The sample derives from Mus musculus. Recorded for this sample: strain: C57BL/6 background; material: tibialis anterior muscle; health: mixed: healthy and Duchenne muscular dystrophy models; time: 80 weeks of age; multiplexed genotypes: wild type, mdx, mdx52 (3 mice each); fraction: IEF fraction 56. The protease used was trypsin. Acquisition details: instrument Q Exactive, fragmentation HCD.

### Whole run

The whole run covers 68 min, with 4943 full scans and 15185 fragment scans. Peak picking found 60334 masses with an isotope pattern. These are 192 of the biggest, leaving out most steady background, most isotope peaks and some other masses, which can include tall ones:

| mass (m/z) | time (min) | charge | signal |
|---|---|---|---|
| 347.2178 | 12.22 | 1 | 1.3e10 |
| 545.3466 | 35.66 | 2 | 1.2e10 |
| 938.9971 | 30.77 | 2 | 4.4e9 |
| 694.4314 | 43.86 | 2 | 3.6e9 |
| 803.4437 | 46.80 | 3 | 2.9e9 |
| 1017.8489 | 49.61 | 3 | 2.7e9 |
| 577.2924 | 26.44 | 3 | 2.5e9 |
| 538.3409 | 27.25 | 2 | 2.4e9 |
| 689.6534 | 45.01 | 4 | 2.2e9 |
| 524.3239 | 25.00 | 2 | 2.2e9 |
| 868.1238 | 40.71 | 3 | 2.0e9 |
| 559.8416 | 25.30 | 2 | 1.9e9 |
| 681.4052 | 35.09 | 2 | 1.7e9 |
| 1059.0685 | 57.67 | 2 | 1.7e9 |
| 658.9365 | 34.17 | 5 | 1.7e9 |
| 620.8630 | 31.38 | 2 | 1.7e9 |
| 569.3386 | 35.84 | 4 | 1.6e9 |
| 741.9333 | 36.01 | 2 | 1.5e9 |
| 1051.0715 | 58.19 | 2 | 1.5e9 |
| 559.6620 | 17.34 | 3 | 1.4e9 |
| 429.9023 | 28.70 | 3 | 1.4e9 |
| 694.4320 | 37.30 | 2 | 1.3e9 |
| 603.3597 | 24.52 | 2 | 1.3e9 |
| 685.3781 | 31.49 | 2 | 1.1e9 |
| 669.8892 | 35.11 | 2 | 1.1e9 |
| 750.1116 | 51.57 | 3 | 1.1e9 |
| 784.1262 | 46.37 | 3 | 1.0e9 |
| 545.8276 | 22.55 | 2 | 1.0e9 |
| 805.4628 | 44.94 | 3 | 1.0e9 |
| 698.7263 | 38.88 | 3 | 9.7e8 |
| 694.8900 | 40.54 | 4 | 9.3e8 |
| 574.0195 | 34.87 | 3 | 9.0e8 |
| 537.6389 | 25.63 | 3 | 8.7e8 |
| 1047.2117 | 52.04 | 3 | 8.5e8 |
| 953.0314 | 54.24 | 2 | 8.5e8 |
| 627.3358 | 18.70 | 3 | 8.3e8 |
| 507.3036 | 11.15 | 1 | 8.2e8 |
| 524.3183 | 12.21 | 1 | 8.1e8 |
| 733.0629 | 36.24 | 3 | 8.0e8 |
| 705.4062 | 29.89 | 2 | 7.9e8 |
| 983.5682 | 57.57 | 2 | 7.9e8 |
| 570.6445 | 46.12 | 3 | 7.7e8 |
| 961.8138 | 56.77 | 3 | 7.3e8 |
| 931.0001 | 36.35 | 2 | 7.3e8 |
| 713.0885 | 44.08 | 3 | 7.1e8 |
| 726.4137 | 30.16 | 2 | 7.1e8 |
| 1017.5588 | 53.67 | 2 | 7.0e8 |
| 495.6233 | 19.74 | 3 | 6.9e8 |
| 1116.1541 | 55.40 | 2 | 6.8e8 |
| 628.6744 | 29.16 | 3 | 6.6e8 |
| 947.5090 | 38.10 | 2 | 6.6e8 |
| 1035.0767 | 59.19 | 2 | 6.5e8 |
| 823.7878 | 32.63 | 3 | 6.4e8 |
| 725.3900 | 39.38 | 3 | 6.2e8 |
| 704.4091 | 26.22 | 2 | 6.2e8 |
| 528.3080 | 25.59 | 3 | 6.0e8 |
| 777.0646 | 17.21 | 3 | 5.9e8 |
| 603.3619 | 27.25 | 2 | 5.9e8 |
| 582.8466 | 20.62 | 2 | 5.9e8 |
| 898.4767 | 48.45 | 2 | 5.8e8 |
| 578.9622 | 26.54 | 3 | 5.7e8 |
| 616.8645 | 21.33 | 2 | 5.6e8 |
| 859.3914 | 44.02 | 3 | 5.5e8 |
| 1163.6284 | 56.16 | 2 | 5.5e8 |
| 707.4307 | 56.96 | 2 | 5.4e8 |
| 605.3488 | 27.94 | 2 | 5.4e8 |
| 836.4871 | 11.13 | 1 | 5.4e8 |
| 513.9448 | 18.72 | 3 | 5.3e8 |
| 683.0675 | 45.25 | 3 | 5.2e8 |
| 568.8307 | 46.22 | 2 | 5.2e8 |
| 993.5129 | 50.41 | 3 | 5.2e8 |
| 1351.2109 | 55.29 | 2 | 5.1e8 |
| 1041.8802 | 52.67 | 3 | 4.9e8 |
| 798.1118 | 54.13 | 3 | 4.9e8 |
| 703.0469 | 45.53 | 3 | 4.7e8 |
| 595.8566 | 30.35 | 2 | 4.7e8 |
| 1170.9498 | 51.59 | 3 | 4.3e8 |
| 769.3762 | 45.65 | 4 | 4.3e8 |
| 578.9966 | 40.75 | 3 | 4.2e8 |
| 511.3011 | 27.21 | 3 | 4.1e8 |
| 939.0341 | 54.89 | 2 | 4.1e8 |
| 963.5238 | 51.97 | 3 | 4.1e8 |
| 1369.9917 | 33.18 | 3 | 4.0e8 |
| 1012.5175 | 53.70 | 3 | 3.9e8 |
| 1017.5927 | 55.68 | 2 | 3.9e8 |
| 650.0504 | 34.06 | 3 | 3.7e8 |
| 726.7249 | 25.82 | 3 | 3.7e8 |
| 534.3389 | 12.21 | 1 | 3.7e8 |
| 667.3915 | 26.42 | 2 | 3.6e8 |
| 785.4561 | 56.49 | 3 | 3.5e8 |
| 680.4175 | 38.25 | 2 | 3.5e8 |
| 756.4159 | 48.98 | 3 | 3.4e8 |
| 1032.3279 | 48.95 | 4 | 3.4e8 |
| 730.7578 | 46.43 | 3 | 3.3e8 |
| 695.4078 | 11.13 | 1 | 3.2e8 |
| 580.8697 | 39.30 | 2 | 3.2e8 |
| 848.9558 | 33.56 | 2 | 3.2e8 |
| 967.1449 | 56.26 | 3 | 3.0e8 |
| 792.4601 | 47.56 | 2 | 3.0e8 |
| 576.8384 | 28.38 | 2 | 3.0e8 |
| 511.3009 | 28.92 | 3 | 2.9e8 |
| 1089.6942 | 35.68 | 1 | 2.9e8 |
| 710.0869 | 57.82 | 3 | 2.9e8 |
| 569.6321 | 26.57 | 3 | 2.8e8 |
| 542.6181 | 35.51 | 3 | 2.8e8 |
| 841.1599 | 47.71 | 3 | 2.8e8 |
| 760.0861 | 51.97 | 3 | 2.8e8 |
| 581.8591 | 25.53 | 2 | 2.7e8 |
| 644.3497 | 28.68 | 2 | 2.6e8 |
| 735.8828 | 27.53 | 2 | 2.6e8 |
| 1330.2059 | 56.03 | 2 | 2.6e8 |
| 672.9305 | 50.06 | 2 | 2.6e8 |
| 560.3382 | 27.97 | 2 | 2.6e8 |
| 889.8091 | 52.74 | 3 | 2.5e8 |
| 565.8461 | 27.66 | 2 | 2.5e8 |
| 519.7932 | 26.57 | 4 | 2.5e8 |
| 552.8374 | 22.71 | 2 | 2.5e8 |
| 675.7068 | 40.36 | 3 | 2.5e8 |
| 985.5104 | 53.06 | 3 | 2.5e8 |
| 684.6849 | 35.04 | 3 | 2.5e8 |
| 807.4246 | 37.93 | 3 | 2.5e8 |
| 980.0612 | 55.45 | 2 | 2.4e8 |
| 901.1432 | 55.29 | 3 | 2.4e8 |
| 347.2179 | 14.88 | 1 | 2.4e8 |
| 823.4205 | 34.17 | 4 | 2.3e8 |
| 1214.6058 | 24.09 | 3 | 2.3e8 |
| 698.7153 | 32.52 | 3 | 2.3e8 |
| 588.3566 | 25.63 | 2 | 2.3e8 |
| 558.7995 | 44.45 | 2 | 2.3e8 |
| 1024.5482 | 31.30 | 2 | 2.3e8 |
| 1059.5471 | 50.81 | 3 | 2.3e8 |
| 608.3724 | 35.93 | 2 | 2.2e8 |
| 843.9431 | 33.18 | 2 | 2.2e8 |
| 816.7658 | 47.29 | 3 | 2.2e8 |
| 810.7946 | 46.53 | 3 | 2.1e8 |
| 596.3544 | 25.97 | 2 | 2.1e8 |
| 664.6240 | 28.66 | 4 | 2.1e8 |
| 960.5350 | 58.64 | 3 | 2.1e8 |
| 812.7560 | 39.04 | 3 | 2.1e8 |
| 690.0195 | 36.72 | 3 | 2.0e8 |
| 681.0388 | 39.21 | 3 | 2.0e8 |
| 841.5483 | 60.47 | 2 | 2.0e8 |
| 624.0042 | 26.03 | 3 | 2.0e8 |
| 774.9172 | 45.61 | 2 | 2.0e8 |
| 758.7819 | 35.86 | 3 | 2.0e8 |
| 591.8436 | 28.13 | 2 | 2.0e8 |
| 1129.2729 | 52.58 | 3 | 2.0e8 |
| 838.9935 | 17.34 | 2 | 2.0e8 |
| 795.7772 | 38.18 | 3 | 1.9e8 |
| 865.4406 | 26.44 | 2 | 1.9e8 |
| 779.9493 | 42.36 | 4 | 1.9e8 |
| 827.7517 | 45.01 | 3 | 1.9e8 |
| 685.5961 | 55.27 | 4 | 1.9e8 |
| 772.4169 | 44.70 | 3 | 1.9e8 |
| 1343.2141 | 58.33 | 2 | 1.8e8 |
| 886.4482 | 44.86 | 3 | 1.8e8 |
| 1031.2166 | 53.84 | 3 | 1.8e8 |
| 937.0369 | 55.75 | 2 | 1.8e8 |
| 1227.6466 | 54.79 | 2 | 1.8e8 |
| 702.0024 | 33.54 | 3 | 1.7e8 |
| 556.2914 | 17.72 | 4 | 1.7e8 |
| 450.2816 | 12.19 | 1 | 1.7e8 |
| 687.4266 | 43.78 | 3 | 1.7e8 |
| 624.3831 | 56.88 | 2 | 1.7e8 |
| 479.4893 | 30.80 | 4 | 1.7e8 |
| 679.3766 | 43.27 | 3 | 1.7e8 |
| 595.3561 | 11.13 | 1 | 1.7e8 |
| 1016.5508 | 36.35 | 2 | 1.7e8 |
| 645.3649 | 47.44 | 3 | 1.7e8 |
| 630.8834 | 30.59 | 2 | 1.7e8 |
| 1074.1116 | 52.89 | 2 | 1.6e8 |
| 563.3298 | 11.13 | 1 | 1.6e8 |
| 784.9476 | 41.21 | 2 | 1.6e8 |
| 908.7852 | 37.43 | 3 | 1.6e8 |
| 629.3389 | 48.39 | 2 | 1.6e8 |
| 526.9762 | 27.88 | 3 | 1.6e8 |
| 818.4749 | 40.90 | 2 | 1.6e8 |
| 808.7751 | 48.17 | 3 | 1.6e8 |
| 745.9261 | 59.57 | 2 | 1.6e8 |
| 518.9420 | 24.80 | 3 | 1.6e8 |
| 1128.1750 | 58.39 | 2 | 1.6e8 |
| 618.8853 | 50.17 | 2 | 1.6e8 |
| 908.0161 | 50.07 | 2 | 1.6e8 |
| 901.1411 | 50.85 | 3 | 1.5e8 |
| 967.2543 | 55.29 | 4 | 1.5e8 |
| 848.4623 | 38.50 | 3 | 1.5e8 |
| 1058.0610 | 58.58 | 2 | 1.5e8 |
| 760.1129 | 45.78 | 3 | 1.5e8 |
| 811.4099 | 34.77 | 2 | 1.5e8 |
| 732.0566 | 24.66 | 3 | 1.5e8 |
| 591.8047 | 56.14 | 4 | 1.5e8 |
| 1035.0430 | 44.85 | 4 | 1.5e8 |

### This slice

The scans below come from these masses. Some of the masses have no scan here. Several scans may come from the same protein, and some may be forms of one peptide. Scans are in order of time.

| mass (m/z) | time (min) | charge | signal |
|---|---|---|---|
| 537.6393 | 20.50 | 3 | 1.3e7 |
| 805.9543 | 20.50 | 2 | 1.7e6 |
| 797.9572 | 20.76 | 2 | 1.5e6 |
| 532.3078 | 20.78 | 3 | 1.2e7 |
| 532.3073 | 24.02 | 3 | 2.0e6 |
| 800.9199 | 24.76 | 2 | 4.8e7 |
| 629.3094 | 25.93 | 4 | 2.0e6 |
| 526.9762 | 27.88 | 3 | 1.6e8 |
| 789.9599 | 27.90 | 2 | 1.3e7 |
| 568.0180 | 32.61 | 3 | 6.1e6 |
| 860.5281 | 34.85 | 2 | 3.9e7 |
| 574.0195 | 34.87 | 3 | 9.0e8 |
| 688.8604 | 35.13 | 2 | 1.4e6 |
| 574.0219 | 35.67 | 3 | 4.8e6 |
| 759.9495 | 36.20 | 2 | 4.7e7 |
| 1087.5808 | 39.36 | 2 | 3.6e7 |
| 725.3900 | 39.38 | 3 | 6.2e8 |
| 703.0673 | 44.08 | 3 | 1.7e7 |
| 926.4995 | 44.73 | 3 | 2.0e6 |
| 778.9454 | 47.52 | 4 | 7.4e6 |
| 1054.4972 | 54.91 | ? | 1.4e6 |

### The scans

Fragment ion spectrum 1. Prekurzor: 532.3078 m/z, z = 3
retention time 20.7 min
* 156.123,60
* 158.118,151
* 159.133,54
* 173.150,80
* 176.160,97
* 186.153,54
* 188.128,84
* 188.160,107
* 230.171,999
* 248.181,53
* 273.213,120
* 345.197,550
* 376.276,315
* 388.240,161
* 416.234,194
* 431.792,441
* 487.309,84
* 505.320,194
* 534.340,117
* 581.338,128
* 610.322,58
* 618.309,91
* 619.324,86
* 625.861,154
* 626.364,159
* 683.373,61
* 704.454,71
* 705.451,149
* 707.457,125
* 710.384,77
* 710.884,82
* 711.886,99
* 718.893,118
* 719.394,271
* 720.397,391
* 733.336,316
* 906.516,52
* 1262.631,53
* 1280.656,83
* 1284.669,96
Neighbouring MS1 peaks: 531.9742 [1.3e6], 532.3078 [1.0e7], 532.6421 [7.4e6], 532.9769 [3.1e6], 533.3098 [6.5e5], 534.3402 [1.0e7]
Call: [TMT6plex]-DAW[Oxidation]DK[TMT6plex]EK[TMT6plex]
Confidence in the match: 0.90
What each peak is:
* 156.123,60 [unknown]
* 158.118,151 [unknown]
* 159.133,54 [unknown]
* 173.150,80 [unknown]
* 176.160,97 [unknown]
* 186.153,54 [unknown]
* 188.128,84 [unknown]
* 188.160,107 [unknown]
* 230.171,999 [tag ion]
* 248.181,53 [unknown]
* 273.213,120 [unknown]
* 345.197,550 [b1]
* 376.276,315 [y1]
* 388.240,161 [a2]
* 416.234,194 [b2]
* 431.792,441 [y3^2]
* 487.309,84 [y2-H2O]
* 505.320,194 [y2]
* 534.340,117 [unknown]
* 581.338,128 [y5-H2O^2]
* 610.322,58 [b6^2]
* 618.309,91 [b3]
* 619.324,86 [unknown]
* 625.861,154 [y6^2]
* 626.364,159 [y6^2 M+1]
* 683.373,61 [unknown]
* 704.454,71 [unknown]
* 705.451,149 [unknown]
* 707.457,125 [unknown]
* 710.384,77 [unknown]
* 710.884,82 [unknown]
* 711.886,99 [unknown]
* 718.893,118 [unknown]
* 719.394,271 [unknown]
* 720.397,391 [unknown]
* 733.336,316 [b4]
* 906.516,52 [unknown]
* 1262.631,53 [unknown]
* 1280.656,83 [unknown]
* 1284.669,96 [unknown]

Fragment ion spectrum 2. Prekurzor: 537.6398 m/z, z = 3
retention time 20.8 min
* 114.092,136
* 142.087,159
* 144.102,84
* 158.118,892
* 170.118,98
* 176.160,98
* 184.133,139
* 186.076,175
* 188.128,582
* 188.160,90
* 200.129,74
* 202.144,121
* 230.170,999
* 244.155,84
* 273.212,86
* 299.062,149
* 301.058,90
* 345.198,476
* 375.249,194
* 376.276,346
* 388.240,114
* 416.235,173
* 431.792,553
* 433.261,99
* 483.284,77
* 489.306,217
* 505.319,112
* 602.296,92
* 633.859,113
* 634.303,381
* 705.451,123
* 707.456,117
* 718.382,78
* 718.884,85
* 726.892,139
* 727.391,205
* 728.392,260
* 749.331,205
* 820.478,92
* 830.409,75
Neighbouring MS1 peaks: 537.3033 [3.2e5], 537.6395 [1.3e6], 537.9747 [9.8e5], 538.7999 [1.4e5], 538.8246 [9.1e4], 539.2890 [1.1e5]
Relative to scan 1, this peptide measures about 16.00 Da heavier. Shared peaks include that scan's b1, b2, y1, y2 and y3^2. Moved by the same mass, divided by the ion's charge: that scan's b3 to 634.303, b4 to 749.331, y6^2 to 633.859.
Call: [TMT6plex]-DAW[Dioxidation]DK[TMT6plex]EK[TMT6plex]
Confidence in the match: 0.90
What each peak is:
* 114.092,136 [unknown]
* 142.087,159 [unknown]
* 144.102,84 [unknown]
* 158.118,892 [unknown]
* 170.118,98 [unknown]
* 176.160,98 [unknown]
* 184.133,139 [unknown]
* 186.076,175 [unknown]
* 188.128,582 [unknown]
* 188.160,90 [unknown]
* 200.129,74 [unknown]
* 202.144,121 [unknown]
* 230.170,999 [tag ion]
* 244.155,84 [y2-H2O^2]
* 273.212,86 [unknown]
* 299.062,149 [unknown]
* 301.058,90 [unknown]
* 345.198,476 [b1]
* 375.249,194 [unknown]
* 376.276,346 [y1]
* 388.240,114 [a2]
* 416.235,173 [b2]
* 431.792,553 [y3^2]
* 433.261,99 [unknown]
* 483.284,77 [unknown]
* 489.306,217 [y4^2]
* 505.319,112 [y2]
* 602.296,92 [unknown]
* 633.859,113 [y6^2]
* 634.303,381 [b3]
* 705.451,123 [unknown]
* 707.456,117 [unknown]
* 718.382,78 [unknown]
* 718.884,85 [unknown]
* 726.892,139 [unknown]
* 727.391,205 [unknown]
* 728.392,260 [unknown]
* 749.331,205 [b4]
* 820.478,92 [unknown]
* 830.409,75 [unknown]

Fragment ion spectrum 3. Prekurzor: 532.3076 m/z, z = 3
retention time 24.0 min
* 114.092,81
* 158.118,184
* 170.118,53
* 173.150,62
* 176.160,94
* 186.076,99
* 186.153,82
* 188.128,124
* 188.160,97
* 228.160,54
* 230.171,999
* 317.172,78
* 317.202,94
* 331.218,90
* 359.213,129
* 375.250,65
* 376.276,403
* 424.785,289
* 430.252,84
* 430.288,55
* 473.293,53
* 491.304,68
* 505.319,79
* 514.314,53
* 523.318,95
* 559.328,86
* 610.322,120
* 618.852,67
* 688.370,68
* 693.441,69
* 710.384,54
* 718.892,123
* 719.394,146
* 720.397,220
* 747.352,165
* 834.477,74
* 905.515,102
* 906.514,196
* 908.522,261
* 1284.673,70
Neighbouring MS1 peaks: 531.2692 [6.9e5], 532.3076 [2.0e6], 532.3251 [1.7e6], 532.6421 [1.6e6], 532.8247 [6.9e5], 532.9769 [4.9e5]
Call: [TMT6plex]-EAW[Oxidation]DK[TMT6plex]DK[TMT6plex]
Confidence in the match: 0.75
What each peak is:
* 114.092,81 [unknown]
* 158.118,184 [unknown]
* 170.118,53 [unknown]
* 173.150,62 [unknown]
* 176.160,94 [unknown]
* 186.076,99 [unknown]
* 186.153,82 [unknown]
* 188.128,124 [unknown]
* 188.160,97 [unknown]
* 228.160,54 [unknown]
* 230.171,999 [tag ion]
* 317.172,78 [unknown]
* 317.202,94 [unknown]
* 331.218,90 [a1]
* 359.213,129 [b1]
* 375.250,65 [unknown]
* 376.276,403 [y1]
* 424.785,289 [y3^2]
* 430.252,84 [b2]
* 430.288,55 [unknown]
* 473.293,53 [y2-H2O]
* 491.304,68 [y2]
* 505.319,79 [unknown]
* 514.314,53 [unknown]
* 523.318,95 [unknown]
* 559.328,86 [unknown]
* 610.322,120 [b6^2]
* 618.852,67 [y6^2]
* 688.370,68 [unknown]
* 693.441,69 [unknown]
* 710.384,54 [unknown]
* 718.892,123 [unknown]
* 719.394,146 [unknown]
* 720.397,220 [unknown]
* 747.352,165 [b4]
* 834.477,74 [unknown]
* 905.515,102 [unknown]
* 906.514,196 [unknown]
* 908.522,261 [unknown]
* 1284.673,70 [unknown]

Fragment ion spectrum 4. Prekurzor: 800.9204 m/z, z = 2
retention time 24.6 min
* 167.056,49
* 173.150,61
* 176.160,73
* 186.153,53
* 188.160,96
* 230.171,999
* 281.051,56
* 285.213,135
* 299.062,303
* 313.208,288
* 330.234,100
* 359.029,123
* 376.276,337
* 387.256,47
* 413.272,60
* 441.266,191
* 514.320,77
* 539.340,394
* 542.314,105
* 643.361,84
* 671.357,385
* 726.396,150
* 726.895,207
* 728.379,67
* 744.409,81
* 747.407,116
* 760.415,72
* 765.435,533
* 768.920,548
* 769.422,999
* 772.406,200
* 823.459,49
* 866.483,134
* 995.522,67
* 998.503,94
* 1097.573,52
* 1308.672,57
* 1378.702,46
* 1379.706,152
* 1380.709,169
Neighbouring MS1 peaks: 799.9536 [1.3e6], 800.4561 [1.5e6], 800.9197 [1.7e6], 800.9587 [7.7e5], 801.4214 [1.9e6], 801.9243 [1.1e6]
Call: [TMT6plex]-M[Oxidation]QTETPEYK[TMT6plex]
Confidence in the match: 0.99
What each peak is:
* 167.056,49 [unknown]
* 173.150,61 [unknown]
* 176.160,73 [unknown]
* 186.153,53 [unknown]
* 188.160,96 [unknown]
* 230.171,999 [tag ion]
* 281.051,56 [unknown]
* 285.213,135 [unknown]
* 299.062,303 [unknown]
* 313.208,288 [unknown]
* 330.234,100 [unknown]
* 359.029,123 [unknown]
* 376.276,337 [y1]
* 387.256,47 [unknown]
* 413.272,60 [unknown]
* 441.266,191 [b2-CH4SO]
* 514.320,77 [unknown]
* 539.340,394 [y2]
* 542.314,105 [b3-CH4SO]
* 643.361,84 [unknown]
* 671.357,385 [b4-CH4SO]
* 726.396,150 [unknown]
* 726.895,207 [unknown]
* 728.379,67 [unknown]
* 744.409,81 [unknown]
* 747.407,116 [unknown]
* 760.415,72 [unknown]
* 765.435,533 [y4]
* 768.920,548 [parent-CH4SO^2]
* 769.422,999 [parent-CH4SO^2 M+1]
* 772.406,200 [b5-CH4SO]
* 823.459,49 [unknown]
* 866.483,134 [y5]
* 995.522,67 [y6]
* 998.503,94 [b7-CH4SO]
* 1097.573,52 [unknown]
* 1308.672,57 [unknown]
* 1378.702,46 [unknown]
* 1379.706,152 [unknown]
* 1380.709,169 [unknown]

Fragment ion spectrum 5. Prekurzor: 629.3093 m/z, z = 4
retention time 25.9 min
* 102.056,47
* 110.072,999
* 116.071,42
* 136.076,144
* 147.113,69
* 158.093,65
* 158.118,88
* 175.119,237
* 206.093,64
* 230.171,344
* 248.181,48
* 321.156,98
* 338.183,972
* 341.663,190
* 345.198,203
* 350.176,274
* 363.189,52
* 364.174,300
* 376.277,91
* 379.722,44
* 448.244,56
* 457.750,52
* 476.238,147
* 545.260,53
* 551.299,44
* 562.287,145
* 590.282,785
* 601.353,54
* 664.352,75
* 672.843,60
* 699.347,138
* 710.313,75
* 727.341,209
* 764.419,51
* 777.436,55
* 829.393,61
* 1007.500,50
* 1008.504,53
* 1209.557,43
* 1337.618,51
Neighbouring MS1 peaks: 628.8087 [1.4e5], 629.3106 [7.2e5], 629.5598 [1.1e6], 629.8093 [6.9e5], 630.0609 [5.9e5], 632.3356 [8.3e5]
Call: [TMT6plex]-N[Deamidated]MNHIQSDNEYK[TMT6plex]QDYR
Confidence in the match: 0.99
What each peak is:
* 102.056,47 [Imm-E]
* 110.072,999 [Imm-H]
* 116.071,42 [unknown]
* 136.076,144 [Imm-Y]
* 147.113,69 [unknown]
* 158.093,65 [y1-NH3]
* 158.118,88 [unknown]
* 175.119,237 [y1]
* 206.093,64 [unknown]
* 230.171,344 [tag ion]
* 248.181,48 [unknown]
* 321.156,98 [y2-NH3]
* 338.183,972 [y2]
* 341.663,190 [unknown]
* 345.198,203 [b1]
* 350.176,274 [unknown]
* 363.189,52 [unknown]
* 364.174,300 [b4^2]
* 376.277,91 [unknown]
* 379.722,44 [unknown]
* 448.244,56 [a2]
* 457.750,52 [unknown]
* 476.238,147 [b2]
* 545.260,53 [unknown]
* 551.299,44 [y6^2]
* 562.287,145 [a3]
* 590.282,785 [b3]
* 601.353,54 [int(K[TMT6plex]QD)]
* 664.352,75 [unknown]
* 672.843,60 [y8^2]
* 699.347,138 [a4]
* 710.313,75 [b4-NH3]
* 727.341,209 [b4]
* 764.419,51 [int(NEYK[TMT6plex])]
* 777.436,55 [unknown]
* 829.393,61 [y11-NH3^2]
* 1007.500,50 [unknown]
* 1008.504,53 [unknown]
* 1209.557,43 [unknown]
* 1337.618,51 [unknown]

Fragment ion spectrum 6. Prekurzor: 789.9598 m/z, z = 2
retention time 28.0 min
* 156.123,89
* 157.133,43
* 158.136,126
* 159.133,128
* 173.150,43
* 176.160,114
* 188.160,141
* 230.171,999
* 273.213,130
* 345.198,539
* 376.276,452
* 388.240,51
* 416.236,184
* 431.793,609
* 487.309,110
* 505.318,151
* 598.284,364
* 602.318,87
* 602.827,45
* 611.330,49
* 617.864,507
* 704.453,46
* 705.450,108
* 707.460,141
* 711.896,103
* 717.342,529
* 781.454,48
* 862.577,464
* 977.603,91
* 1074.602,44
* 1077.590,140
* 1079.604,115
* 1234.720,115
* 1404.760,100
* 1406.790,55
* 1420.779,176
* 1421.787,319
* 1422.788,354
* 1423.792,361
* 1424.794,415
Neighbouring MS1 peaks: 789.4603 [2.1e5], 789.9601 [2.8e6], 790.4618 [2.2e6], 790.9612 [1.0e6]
Against scan 1, this peptide measures about 16.00 Da lighter. Shared peaks include scan 1's b1, b2, y1 and y2. Shifted by that mass, divided by the ion's charge: scan 1's b3 to 602.318, b4 to 717.342, y6^2 to 617.864.
Call: [TMT6plex]-DAWDK[TMT6plex]EK[TMT6plex]
Confidence in the match: 0.99
What each peak is:
* 156.123,89 [unknown]
* 157.133,43 [unknown]
* 158.136,126 [unknown]
* 159.133,128 [unknown]
* 173.150,43 [unknown]
* 176.160,114 [unknown]
* 188.160,141 [unknown]
* 230.171,999 [tag ion]
* 273.213,130 [unknown]
* 345.198,539 [b1]
* 376.276,452 [y1]
* 388.240,51 [a2]
* 416.236,184 [b2]
* 431.793,609 [unknown]
* 487.309,110 [y2-H2O]
* 505.318,151 [y2]
* 598.284,364 [unknown]
* 602.318,87 [b3]
* 602.827,45 [unknown]
* 611.330,49 [unknown]
* 617.864,507 [y6^2]
* 704.453,46 [unknown]
* 705.450,108 [unknown]
* 707.460,141 [unknown]
* 711.896,103 [unknown]
* 717.342,529 [b4]
* 781.454,48 [parent-NH3^2]
* 862.577,464 [y3]
* 977.603,91 [y4]
* 1074.602,44 [b5]
* 1077.590,140 [unknown]
* 1079.604,115 [unknown]
* 1234.720,115 [y6]
* 1404.760,100 [unknown]
* 1406.790,55 [unknown]
* 1420.779,176 [unknown]
* 1421.787,319 [unknown]
* 1422.788,354 [unknown]
* 1423.792,361 [unknown]
* 1424.794,415 [unknown]

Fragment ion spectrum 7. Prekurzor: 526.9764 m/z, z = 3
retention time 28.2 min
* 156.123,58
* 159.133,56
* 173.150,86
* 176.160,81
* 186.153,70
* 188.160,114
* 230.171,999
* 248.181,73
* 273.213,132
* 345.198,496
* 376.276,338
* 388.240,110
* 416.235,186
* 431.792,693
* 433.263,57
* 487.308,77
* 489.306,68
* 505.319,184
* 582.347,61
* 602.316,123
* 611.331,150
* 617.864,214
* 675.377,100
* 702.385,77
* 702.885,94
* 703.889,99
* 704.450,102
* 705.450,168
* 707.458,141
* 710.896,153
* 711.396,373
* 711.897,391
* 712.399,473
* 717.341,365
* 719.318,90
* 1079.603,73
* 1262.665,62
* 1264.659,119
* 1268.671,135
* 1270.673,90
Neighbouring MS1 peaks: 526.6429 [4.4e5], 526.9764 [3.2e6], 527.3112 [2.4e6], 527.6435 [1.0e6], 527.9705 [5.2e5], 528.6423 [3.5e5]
Same neutral mass as scan 6, at another charge and at about the same time. The peaks in common include scan 6's b1, b2, b3, b4, y1, y2 and y6^2.
Call: [TMT6plex]-DAWDK[TMT6plex]EK[TMT6plex]
Confidence in the match: 0.99
What each peak is:
* 156.123,58 [unknown]
* 159.133,56 [unknown]
* 173.150,86 [unknown]
* 176.160,81 [unknown]
* 186.153,70 [unknown]
* 188.160,114 [unknown]
* 230.171,999 [tag ion]
* 248.181,73 [unknown]
* 273.213,132 [unknown]
* 345.198,496 [b1]
* 376.276,338 [y1]
* 388.240,110 [a2]
* 416.235,186 [b2]
* 431.792,693 [y3^2]
* 433.263,57 [unknown]
* 487.308,77 [y2-H2O]
* 489.306,68 [y4^2]
* 505.319,184 [y2]
* 582.347,61 [y5^2]
* 602.316,123 [b3]
* 611.331,150 [unknown]
* 617.864,214 [y6^2]
* 675.377,100 [unknown]
* 702.385,77 [unknown]
* 702.885,94 [unknown]
* 703.889,99 [unknown]
* 704.450,102 [unknown]
* 705.450,168 [unknown]
* 707.458,141 [unknown]
* 710.896,153 [unknown]
* 711.396,373 [unknown]
* 711.897,391 [unknown]
* 712.399,473 [unknown]
* 717.341,365 [b4]
* 719.318,90 [unknown]
* 1079.603,73 [unknown]
* 1262.665,62 [unknown]
* 1264.659,119 [unknown]
* 1268.671,135 [unknown]
* 1270.673,90 [unknown]

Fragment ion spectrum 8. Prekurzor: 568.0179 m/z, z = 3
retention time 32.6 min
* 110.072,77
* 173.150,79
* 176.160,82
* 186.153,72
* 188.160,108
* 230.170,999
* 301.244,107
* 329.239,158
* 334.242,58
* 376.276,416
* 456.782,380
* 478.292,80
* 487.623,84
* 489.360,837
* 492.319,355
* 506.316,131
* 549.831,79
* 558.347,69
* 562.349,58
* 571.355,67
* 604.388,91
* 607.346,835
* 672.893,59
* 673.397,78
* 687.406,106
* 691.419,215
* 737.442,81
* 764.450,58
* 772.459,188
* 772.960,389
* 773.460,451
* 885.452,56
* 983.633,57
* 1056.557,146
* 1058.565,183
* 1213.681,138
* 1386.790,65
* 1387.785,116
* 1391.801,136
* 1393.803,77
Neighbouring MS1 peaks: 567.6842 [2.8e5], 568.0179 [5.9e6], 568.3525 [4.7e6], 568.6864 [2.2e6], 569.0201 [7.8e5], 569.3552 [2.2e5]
Call: [TMT6plex]-VK[TMT6plex]D[Dehydrated]EVSDLK[TMT6plex]
Confidence in the match: 0.75
Also possible: [TMT6plex]-VK[TMT6plex]DE[Dehydrated]VSDLK[TMT6plex] (0.15)
What each peak is under the best match:
* 110.072,77 [unknown]
* 173.150,79 [unknown]
* 176.160,82 [unknown]
* 186.153,72 [unknown]
* 188.160,108 [unknown]
* 230.170,999 [tag ion]
* 301.244,107 [a1]
* 329.239,158 [b1]
* 334.242,58 [unknown]
* 376.276,416 [y1]
* 456.782,380 [b4^2]
* 478.292,80 [unknown]
* 487.623,84 [unknown]
* 489.360,837 [y2]
* 492.319,355 [unknown]
* 506.316,131 [b5^2]
* 549.831,79 [b6^2]
* 558.347,69 [unknown]
* 562.349,58 [unknown]
* 571.355,67 [unknown]
* 604.388,91 [y3]
* 607.346,835 [b7^2]
* 672.893,59 [unknown]
* 673.397,78 [unknown]
* 687.406,106 [y8^2]
* 691.419,215 [y4]
* 737.442,81 [unknown]
* 764.450,58 [unknown]
* 772.459,188 [unknown]
* 772.960,389 [unknown]
* 773.460,451 [y5-NH3]
* 885.452,56 [unknown]
* 983.633,57 [unknown]
* 1056.557,146 [unknown]
* 1058.565,183 [unknown]
* 1213.681,138 [b7]
* 1386.790,65 [unknown]
* 1387.785,116 [unknown]
* 1391.801,136 [unknown]
* 1393.803,77 [unknown]

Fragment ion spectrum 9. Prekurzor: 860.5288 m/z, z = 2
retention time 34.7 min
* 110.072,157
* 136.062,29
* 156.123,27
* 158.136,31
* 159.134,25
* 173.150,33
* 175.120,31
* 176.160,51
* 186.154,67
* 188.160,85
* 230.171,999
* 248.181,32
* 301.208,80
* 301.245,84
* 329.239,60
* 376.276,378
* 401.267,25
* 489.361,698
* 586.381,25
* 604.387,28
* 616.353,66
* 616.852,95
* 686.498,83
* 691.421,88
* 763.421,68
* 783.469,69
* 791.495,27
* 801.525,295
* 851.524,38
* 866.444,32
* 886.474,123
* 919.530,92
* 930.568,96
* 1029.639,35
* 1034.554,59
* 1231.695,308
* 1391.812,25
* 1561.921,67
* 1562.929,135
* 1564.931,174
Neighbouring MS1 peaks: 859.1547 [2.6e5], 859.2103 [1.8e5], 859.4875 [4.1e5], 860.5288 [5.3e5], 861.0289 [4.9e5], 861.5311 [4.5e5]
Call: [TMT6plex]-VK[TMT6plex]DEVSDLK[TMT6plex]
Confidence in the match: 0.99
What each peak is:
* 110.072,157 [unknown]
* 136.062,29 [unknown]
* 156.123,27 [unknown]
* 158.136,31 [unknown]
* 159.134,25 [unknown]
* 173.150,33 [unknown]
* 175.120,31 [unknown]
* 176.160,51 [unknown]
* 186.154,67 [unknown]
* 188.160,85 [unknown]
* 230.171,999 [tag ion]
* 248.181,32 [unknown]
* 301.208,80 [unknown]
* 301.245,84 [a1]
* 329.239,60 [b1]
* 376.276,378 [y1]
* 401.267,25 [unknown]
* 489.361,698 [y2]
* 586.381,25 [y3-H2O]
* 604.387,28 [y3]
* 616.353,66 [b7^2]
* 616.852,95 [b7^2 M+1]
* 686.498,83 [b2]
* 691.421,88 [y4]
* 763.421,68 [unknown]
* 783.469,69 [unknown]
* 791.495,27 [unknown]
* 801.525,295 [b3]
* 851.524,38 [parent-H2O^2]
* 866.444,32 [unknown]
* 886.474,123 [unknown]
* 919.530,92 [y6]
* 930.568,96 [b4]
* 1029.639,35 [b5]
* 1034.554,59 [y7]
* 1231.695,308 [b7]
* 1391.812,25 [y8]
* 1561.921,67 [unknown]
* 1562.929,135 [unknown]
* 1564.931,174 [unknown]

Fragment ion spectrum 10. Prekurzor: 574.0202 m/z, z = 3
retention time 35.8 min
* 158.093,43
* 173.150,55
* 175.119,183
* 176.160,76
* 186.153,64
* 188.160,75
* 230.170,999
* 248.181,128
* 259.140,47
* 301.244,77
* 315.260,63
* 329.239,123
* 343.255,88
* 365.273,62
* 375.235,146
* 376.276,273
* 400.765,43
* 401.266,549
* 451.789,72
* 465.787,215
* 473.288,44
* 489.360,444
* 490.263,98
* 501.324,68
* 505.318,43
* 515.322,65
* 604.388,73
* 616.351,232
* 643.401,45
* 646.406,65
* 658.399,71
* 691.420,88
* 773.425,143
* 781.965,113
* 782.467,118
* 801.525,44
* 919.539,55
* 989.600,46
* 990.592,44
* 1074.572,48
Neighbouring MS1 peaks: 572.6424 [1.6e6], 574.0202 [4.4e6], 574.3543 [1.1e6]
Same neutral mass as scan 9, in a different charge state. The peaks in common include that scan's b1, b3, b7^2, y1, y2, y3, y4 and y6.
Call: [TMT6plex]-VK[TMT6plex]DEVSDLK[TMT6plex]
Confidence in the match: 0.99
What each peak is:
* 158.093,43 [unknown]
* 173.150,55 [unknown]
* 175.119,183 [unknown]
* 176.160,76 [unknown]
* 186.153,64 [unknown]
* 188.160,75 [unknown]
* 230.170,999 [tag ion]
* 248.181,128 [unknown]
* 259.140,47 [unknown]
* 301.244,77 [a1]
* 315.260,63 [unknown]
* 329.239,123 [b1]
* 343.255,88 [unknown]
* 365.273,62 [unknown]
* 375.235,146 [unknown]
* 376.276,273 [y1]
* 400.765,43 [unknown]
* 401.266,549 [b3^2]
* 451.789,72 [unknown]
* 465.787,215 [b4^2]
* 473.288,44 [unknown]
* 489.360,444 [y2]
* 490.263,98 [unknown]
* 501.324,68 [unknown]
* 505.318,43 [unknown]
* 515.322,65 [b5^2]
* 604.388,73 [y3]
* 616.351,232 [b7^2]
* 643.401,45 [unknown]
* 646.406,65 [unknown]
* 658.399,71 [unknown]
* 691.420,88 [y4]
* 773.425,143 [unknown]
* 781.965,113 [unknown]
* 782.467,118 [unknown]
* 801.525,44 [b3]
* 919.539,55 [y6]
* 989.600,46 [unknown]
* 990.592,44 [unknown]
* 1074.572,48 [unknown]

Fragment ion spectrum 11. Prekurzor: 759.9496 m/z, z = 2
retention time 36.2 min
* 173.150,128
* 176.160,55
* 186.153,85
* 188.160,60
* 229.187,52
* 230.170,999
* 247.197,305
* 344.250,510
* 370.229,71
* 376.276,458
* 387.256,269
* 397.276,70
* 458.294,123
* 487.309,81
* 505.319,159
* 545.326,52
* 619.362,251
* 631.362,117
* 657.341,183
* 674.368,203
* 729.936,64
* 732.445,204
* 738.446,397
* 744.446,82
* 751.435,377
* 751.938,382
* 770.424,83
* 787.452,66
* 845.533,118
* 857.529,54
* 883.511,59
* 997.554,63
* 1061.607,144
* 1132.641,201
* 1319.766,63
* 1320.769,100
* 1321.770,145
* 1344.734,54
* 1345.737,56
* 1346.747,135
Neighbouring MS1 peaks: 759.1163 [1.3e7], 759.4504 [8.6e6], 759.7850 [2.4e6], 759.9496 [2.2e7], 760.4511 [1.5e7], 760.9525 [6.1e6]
Call: [TMT6plex]-R[Deamidated]ASEILNEK[TMT6plex]
Confidence in the match: 0.90
What each peak is:
* 173.150,128 [unknown]
* 176.160,55 [unknown]
* 186.153,85 [unknown]
* 188.160,60 [unknown]
* 229.187,52 [unknown]
* 230.170,999 [tag ion]
* 247.197,305 [unknown]
* 344.250,510 [unknown]
* 370.229,71 [unknown]
* 376.276,458 [y1]
* 387.256,269 [b1]
* 397.276,70 [unknown]
* 458.294,123 [b2]
* 487.309,81 [y2-H2O]
* 505.319,159 [y2]
* 545.326,52 [b3]
* 619.362,251 [y3]
* 631.362,117 [unknown]
* 657.341,183 [b4-NH3]
* 674.368,203 [b4]
* 729.936,64 [unknown]
* 732.445,204 [y4]
* 738.446,397 [unknown]
* 744.446,82 [unknown]
* 751.435,377 [parent-NH3^2]
* 751.938,382 [parent-NH3^2 M+1]
* 770.424,83 [b5-NH3]
* 787.452,66 [b5]
* 845.533,118 [y5]
* 857.529,54 [unknown]
* 883.511,59 [b6-NH3]
* 997.554,63 [b7-NH3]
* 1061.607,144 [y7]
* 1132.641,201 [y8]
* 1319.766,63 [unknown]
* 1320.769,100 [unknown]
* 1321.770,145 [unknown]
* 1344.734,54 [unknown]
* 1345.737,56 [unknown]
* 1346.747,135 [unknown]

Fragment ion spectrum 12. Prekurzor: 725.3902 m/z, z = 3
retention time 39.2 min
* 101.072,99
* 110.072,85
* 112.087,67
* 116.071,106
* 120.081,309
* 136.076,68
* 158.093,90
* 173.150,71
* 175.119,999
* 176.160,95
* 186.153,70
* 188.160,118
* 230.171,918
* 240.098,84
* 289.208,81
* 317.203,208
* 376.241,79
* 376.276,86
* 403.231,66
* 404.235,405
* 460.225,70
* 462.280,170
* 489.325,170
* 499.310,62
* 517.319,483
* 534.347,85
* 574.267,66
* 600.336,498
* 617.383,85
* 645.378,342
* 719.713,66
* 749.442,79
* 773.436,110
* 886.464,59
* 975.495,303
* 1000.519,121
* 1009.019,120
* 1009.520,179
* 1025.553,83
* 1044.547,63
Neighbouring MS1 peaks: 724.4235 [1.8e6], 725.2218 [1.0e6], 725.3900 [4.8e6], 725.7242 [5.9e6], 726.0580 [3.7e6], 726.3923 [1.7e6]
Call: [TMT6plex]-SSLQQSDFEYK[TMT6plex]LDR
Confidence in the match: 0.99
What each peak is:
* 101.072,99 [Imm-Q]
* 110.072,85 [unknown]
* 112.087,67 [Imm-R-NH3]
* 116.071,106 [unknown]
* 120.081,309 [Imm-F]
* 136.076,68 [Imm-Y]
* 158.093,90 [y1-NH3]
* 173.150,71 [unknown]
* 175.119,999 [y1]
* 176.160,95 [unknown]
* 186.153,70 [unknown]
* 188.160,118 [unknown]
* 230.171,918 [tag ion]
* 240.098,84 [unknown]
* 289.208,81 [a1]
* 317.203,208 [b1]
* 376.241,79 [a2]
* 376.276,86 [unknown]
* 403.231,66 [y3]
* 404.235,405 [b2]
* 460.225,70 [unknown]
* 462.280,170 [y5^2]
* 489.325,170 [a3]
* 499.310,62 [b3-H2O]
* 517.319,483 [b3]
* 534.347,85 [unknown]
* 574.267,66 [unknown]
* 600.336,498 [y7^2]
* 617.383,85 [a4]
* 645.378,342 [b4]
* 719.713,66 [parent-NH3^3]
* 749.442,79 [int(YK[TMT6plex]LD)]
* 773.436,110 [b5]
* 886.464,59 [b11^2]
* 975.495,303 [b7]
* 1000.519,121 [b13^2]
* 1009.019,120 [unknown]
* 1009.520,179 [unknown]
* 1025.553,83 [unknown]
* 1044.547,63 [unknown]

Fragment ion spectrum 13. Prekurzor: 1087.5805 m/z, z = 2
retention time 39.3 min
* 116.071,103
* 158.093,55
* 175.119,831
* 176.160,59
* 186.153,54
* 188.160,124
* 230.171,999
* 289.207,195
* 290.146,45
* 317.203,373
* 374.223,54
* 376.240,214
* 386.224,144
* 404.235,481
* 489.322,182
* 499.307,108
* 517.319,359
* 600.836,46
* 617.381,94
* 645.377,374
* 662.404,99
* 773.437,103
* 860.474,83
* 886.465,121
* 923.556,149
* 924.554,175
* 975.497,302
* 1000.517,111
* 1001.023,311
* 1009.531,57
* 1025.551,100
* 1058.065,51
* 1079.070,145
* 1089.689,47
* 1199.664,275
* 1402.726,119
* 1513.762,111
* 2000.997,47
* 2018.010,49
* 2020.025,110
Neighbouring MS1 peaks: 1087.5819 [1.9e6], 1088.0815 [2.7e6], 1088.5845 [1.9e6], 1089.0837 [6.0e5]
Same neutral mass as scan 12, in a different charge state and at about the same time. Recurring here: scan 12's b2, b3, b4, b5, b7, b11^2, b13^2 and y1.
Call: [TMT6plex]-SSLQQSDFEYK[TMT6plex]LDR
Confidence in the match: 0.99
What each peak is:
* 116.071,103 [unknown]
* 158.093,55 [y1-NH3]
* 175.119,831 [y1]
* 176.160,59 [unknown]
* 186.153,54 [unknown]
* 188.160,124 [unknown]
* 230.171,999 [tag ion]
* 289.207,195 [a1]
* 290.146,45 [y2]
* 317.203,373 [b1]
* 374.223,54 [unknown]
* 376.240,214 [a2]
* 386.224,144 [b2-H2O]
* 404.235,481 [b2]
* 489.322,182 [a3]
* 499.307,108 [b3-H2O]
* 517.319,359 [b3]
* 600.836,46 [unknown]
* 617.381,94 [a4]
* 645.377,374 [b4]
* 662.404,99 [unknown]
* 773.437,103 [b5]
* 860.474,83 [b6]
* 886.465,121 [b11^2]
* 923.556,149 [y5]
* 924.554,175 [y5 M+1]
* 975.497,302 [b7]
* 1000.517,111 [b13^2]
* 1001.023,311 [unknown]
* 1009.531,57 [unknown]
* 1025.551,100 [unknown]
* 1058.065,51 [unknown]
* 1079.070,145 [parent-NH3^2]
* 1089.689,47 [unknown]
* 1199.664,275 [y7]
* 1402.726,119 [unknown]
* 1513.762,111 [unknown]
* 2000.997,47 [unknown]
* 2018.010,49 [unknown]
* 2020.025,110 [unknown]

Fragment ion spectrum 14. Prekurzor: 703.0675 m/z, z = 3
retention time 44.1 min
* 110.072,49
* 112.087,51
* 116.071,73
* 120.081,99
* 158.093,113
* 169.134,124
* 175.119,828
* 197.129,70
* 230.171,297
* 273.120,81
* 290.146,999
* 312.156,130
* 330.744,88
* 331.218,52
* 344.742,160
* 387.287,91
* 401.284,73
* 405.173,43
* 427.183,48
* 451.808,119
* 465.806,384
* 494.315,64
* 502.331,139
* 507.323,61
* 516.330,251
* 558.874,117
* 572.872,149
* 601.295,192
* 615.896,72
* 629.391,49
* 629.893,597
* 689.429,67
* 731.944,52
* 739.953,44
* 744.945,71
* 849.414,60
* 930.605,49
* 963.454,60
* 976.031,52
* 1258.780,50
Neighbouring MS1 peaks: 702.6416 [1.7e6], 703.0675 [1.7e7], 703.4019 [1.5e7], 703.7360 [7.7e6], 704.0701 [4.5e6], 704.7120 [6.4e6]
Call: [TMT6plex]-TK[TMT6plex]IETLNFTPVDDR
Confidence in the match: 0.99
What each peak is:
* 110.072,49 [unknown]
* 112.087,51 [Imm-R-NH3]
* 116.071,73 [unknown]
* 120.081,99 [Imm-F]
* 158.093,113 [y1-NH3]
* 169.134,124 [int(PV-CO)]
* 175.119,828 [y1]
* 197.129,70 [int(PV)]
* 230.171,297 [tag ion]
* 273.120,81 [y2-NH3]
* 290.146,999 [y2]
* 312.156,130 [int(PVD)]
* 330.744,88 [unknown]
* 331.218,52 [b1]
* 344.742,160 [b2^2]
* 387.287,91 [unknown]
* 401.284,73 [b3^2]
* 405.173,43 [y3]
* 427.183,48 [int(PVDD)]
* 451.808,119 [unknown]
* 465.806,384 [b4^2]
* 494.315,64 [unknown]
* 502.331,139 [unknown]
* 507.323,61 [b5-H2O^2]
* 516.330,251 [b5^2]
* 558.874,117 [unknown]
* 572.872,149 [b6^2]
* 601.295,192 [y5]
* 615.896,72 [unknown]
* 629.391,49 [unknown]
* 629.893,597 [b7^2]
* 689.429,67 [unknown]
* 731.944,52 [unknown]
* 739.953,44 [unknown]
* 744.945,71 [b9-H2O^2]
* 849.414,60 [y7]
* 930.605,49 [b4]
* 963.454,60 [y8]
* 976.031,52 [unknown]
* 1258.780,50 [b7]

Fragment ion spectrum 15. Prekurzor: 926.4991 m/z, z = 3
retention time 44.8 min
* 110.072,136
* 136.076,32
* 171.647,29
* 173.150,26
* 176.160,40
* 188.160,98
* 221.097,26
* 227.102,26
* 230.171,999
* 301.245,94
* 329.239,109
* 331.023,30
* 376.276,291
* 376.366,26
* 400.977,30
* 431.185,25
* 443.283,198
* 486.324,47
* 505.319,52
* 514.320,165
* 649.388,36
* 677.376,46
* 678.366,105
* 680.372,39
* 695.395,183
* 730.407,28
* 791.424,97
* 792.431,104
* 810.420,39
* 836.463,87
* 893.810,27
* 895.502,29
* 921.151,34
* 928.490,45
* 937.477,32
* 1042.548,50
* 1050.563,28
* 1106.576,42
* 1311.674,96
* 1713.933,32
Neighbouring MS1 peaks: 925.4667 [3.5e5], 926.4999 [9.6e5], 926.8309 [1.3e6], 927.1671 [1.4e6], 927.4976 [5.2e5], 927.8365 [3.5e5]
Call: [TMT6plex]-VNAYNLSDNVYK[TMT6plex]QDW[Trp->Kynurenin]EK[TMT6plex]
Confidence in the match: 0.90
What each peak is:
* 110.072,136 [unknown]
* 136.076,32 [Imm-Y]
* 171.647,29 [unknown]
* 173.150,26 [unknown]
* 176.160,40 [unknown]
* 188.160,98 [unknown]
* 221.097,26 [unknown]
* 227.102,26 [unknown]
* 230.171,999 [tag ion]
* 301.245,94 [a1]
* 329.239,109 [b1]
* 331.023,30 [unknown]
* 376.276,291 [y1]
* 376.366,26 [unknown]
* 400.977,30 [unknown]
* 431.185,25 [unknown]
* 443.283,198 [b2]
* 486.324,47 [a3]
* 505.319,52 [y2]
* 514.320,165 [b3]
* 649.388,36 [a4]
* 677.376,46 [b4]
* 678.366,105 [y3-NH3]
* 680.372,39 [unknown]
* 695.395,183 [y3]
* 730.407,28 [unknown]
* 791.424,97 [b5]
* 792.431,104 [unknown]
* 810.420,39 [y4]
* 836.463,87 [y9^2]
* 893.810,27 [unknown]
* 895.502,29 [unknown]
* 921.151,34 [unknown]
* 928.490,45 [y11-H2O^2]
* 937.477,32 [unknown]
* 1042.548,50 [y13-NH3^2]
* 1050.563,28 [unknown]
* 1106.576,42 [b8]
* 1311.674,96 [unknown]
* 1713.933,32 [unknown]

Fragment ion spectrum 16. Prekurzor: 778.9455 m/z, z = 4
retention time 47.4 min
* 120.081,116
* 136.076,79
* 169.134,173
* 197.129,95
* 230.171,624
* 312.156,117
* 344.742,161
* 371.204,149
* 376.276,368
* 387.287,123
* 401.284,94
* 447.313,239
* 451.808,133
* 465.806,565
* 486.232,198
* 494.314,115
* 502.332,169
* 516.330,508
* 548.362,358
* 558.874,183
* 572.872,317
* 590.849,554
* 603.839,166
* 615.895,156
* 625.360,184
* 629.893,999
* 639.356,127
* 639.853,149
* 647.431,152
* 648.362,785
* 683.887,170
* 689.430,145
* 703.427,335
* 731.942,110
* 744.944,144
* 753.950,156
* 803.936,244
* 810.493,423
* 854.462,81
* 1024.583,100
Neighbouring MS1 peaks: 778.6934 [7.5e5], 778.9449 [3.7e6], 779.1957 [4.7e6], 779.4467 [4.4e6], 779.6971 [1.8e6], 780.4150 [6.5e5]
Compared with scan 14, the neutral mass is about 1005.57 Da heavier. The peaks in common include scan 14's b2^2, b3^2, b4^2, b5^2, b6^2 and b7^2.
Call: [TMT6plex]-TK[TMT6plex]IETLNFTPVDDRVDYVTAK[TMT6plex]
Confidence in the match: 0.99
What each peak is:
* 120.081,116 [Imm-F]
* 136.076,79 [Imm-Y]
* 169.134,173 [int(PV-CO)]
* 197.129,95 [int(PV)]
* 230.171,624 [tag ion]
* 312.156,117 [int(PVD)]
* 344.742,161 [b2^2]
* 371.204,149 [int(DRV)]
* 376.276,368 [y1]
* 387.287,123 [unknown]
* 401.284,94 [b3^2]
* 447.313,239 [y2]
* 451.808,133 [unknown]
* 465.806,565 [b4^2]
* 486.232,198 [int(VDDR)]
* 494.314,115 [unknown]
* 502.332,169 [unknown]
* 516.330,508 [b5^2]
* 548.362,358 [y3]
* 558.874,183 [unknown]
* 572.872,317 [b6^2]
* 590.849,554 [y8^2]
* 603.839,166 [unknown]
* 615.895,156 [unknown]
* 625.360,184 [unknown]
* 629.893,999 [b7^2]
* 639.356,127 [y9-H2O^2]
* 639.853,149 [y9-NH3^2]
* 647.431,152 [y4]
* 648.362,785 [y9^2]
* 683.887,170 [unknown]
* 689.430,145 [unknown]
* 703.427,335 [b8^2]
* 731.942,110 [unknown]
* 744.944,144 [b9-H2O^2]
* 753.950,156 [b9^2]
* 803.936,244 [y12^2]
* 810.493,423 [y5]
* 854.462,81 [y13^2]
* 1024.583,100 [y7]

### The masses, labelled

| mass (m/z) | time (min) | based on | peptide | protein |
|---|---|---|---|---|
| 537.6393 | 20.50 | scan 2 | [TMT6plex]-DAW[Dioxidation]DK[TMT6plex]EK[TMT6plex] | Neb |
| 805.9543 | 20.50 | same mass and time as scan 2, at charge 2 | [TMT6plex]-DAW[Dioxidation]DK[TMT6plex]EK[TMT6plex] | Neb |
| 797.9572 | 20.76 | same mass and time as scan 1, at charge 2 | [TMT6plex]-DAW[Oxidation]DK[TMT6plex]EK[TMT6plex] | Neb |
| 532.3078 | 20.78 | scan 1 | [TMT6plex]-DAW[Oxidation]DK[TMT6plex]EK[TMT6plex] | Neb |
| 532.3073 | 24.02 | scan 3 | [TMT6plex]-EAW[Oxidation]DK[TMT6plex]DK[TMT6plex] (uncertain) | Neb, if the peptide is right |
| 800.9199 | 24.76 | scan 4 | [TMT6plex]-M[Oxidation]QTETPEYK[TMT6plex] | Neb |
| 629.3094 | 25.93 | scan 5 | [TMT6plex]-N[Deamidated]MNHIQSDNEYK[TMT6plex]QDYR | Neb |
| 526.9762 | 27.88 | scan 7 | [TMT6plex]-DAWDK[TMT6plex]EK[TMT6plex] | Neb |
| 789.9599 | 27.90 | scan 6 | [TMT6plex]-DAWDK[TMT6plex]EK[TMT6plex] | Neb |
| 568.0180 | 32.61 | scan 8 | [TMT6plex]-VK[TMT6plex]D[Dehydrated]EVSDLK[TMT6plex] (site uncertain) | Neb |
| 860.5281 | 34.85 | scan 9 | [TMT6plex]-VK[TMT6plex]DEVSDLK[TMT6plex] | Neb |
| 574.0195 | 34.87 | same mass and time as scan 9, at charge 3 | [TMT6plex]-VK[TMT6plex]DEVSDLK[TMT6plex] | Neb |
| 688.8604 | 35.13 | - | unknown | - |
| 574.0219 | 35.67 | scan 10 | [TMT6plex]-VK[TMT6plex]DEVSDLK[TMT6plex] | Neb |
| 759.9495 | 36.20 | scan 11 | [TMT6plex]-R[Deamidated]ASEILNEK[TMT6plex] | Neb |
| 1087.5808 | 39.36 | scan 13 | [TMT6plex]-SSLQQSDFEYK[TMT6plex]LDR | Neb |
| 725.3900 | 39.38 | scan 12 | [TMT6plex]-SSLQQSDFEYK[TMT6plex]LDR | Neb |
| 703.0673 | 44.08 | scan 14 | [TMT6plex]-TK[TMT6plex]IETLNFTPVDDR | Neb |
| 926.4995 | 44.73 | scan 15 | [TMT6plex]-VNAYNLSDNVYK[TMT6plex]QDW[Trp->Kynurenin]EK[TMT6plex] | Neb |
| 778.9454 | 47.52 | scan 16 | [TMT6plex]-TK[TMT6plex]IETLNFTPVDDRVDYVTAK[TMT6plex] | Neb |
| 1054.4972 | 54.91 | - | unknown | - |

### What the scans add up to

- Scans 1, 2, 4, 5, 6, 7, 8, 9, 10, 11, 12, 13, 14, 15 and 16: 9 peptides of Nebulin (Neb, A0A571BF58). These scans cover residues 321-329, 546-562, 969-977, 2153-2168, 4421-4427, 4873-4893, 6262-6270 and 6332-6345 of its 7523 residues. Scan 3 may belong here too.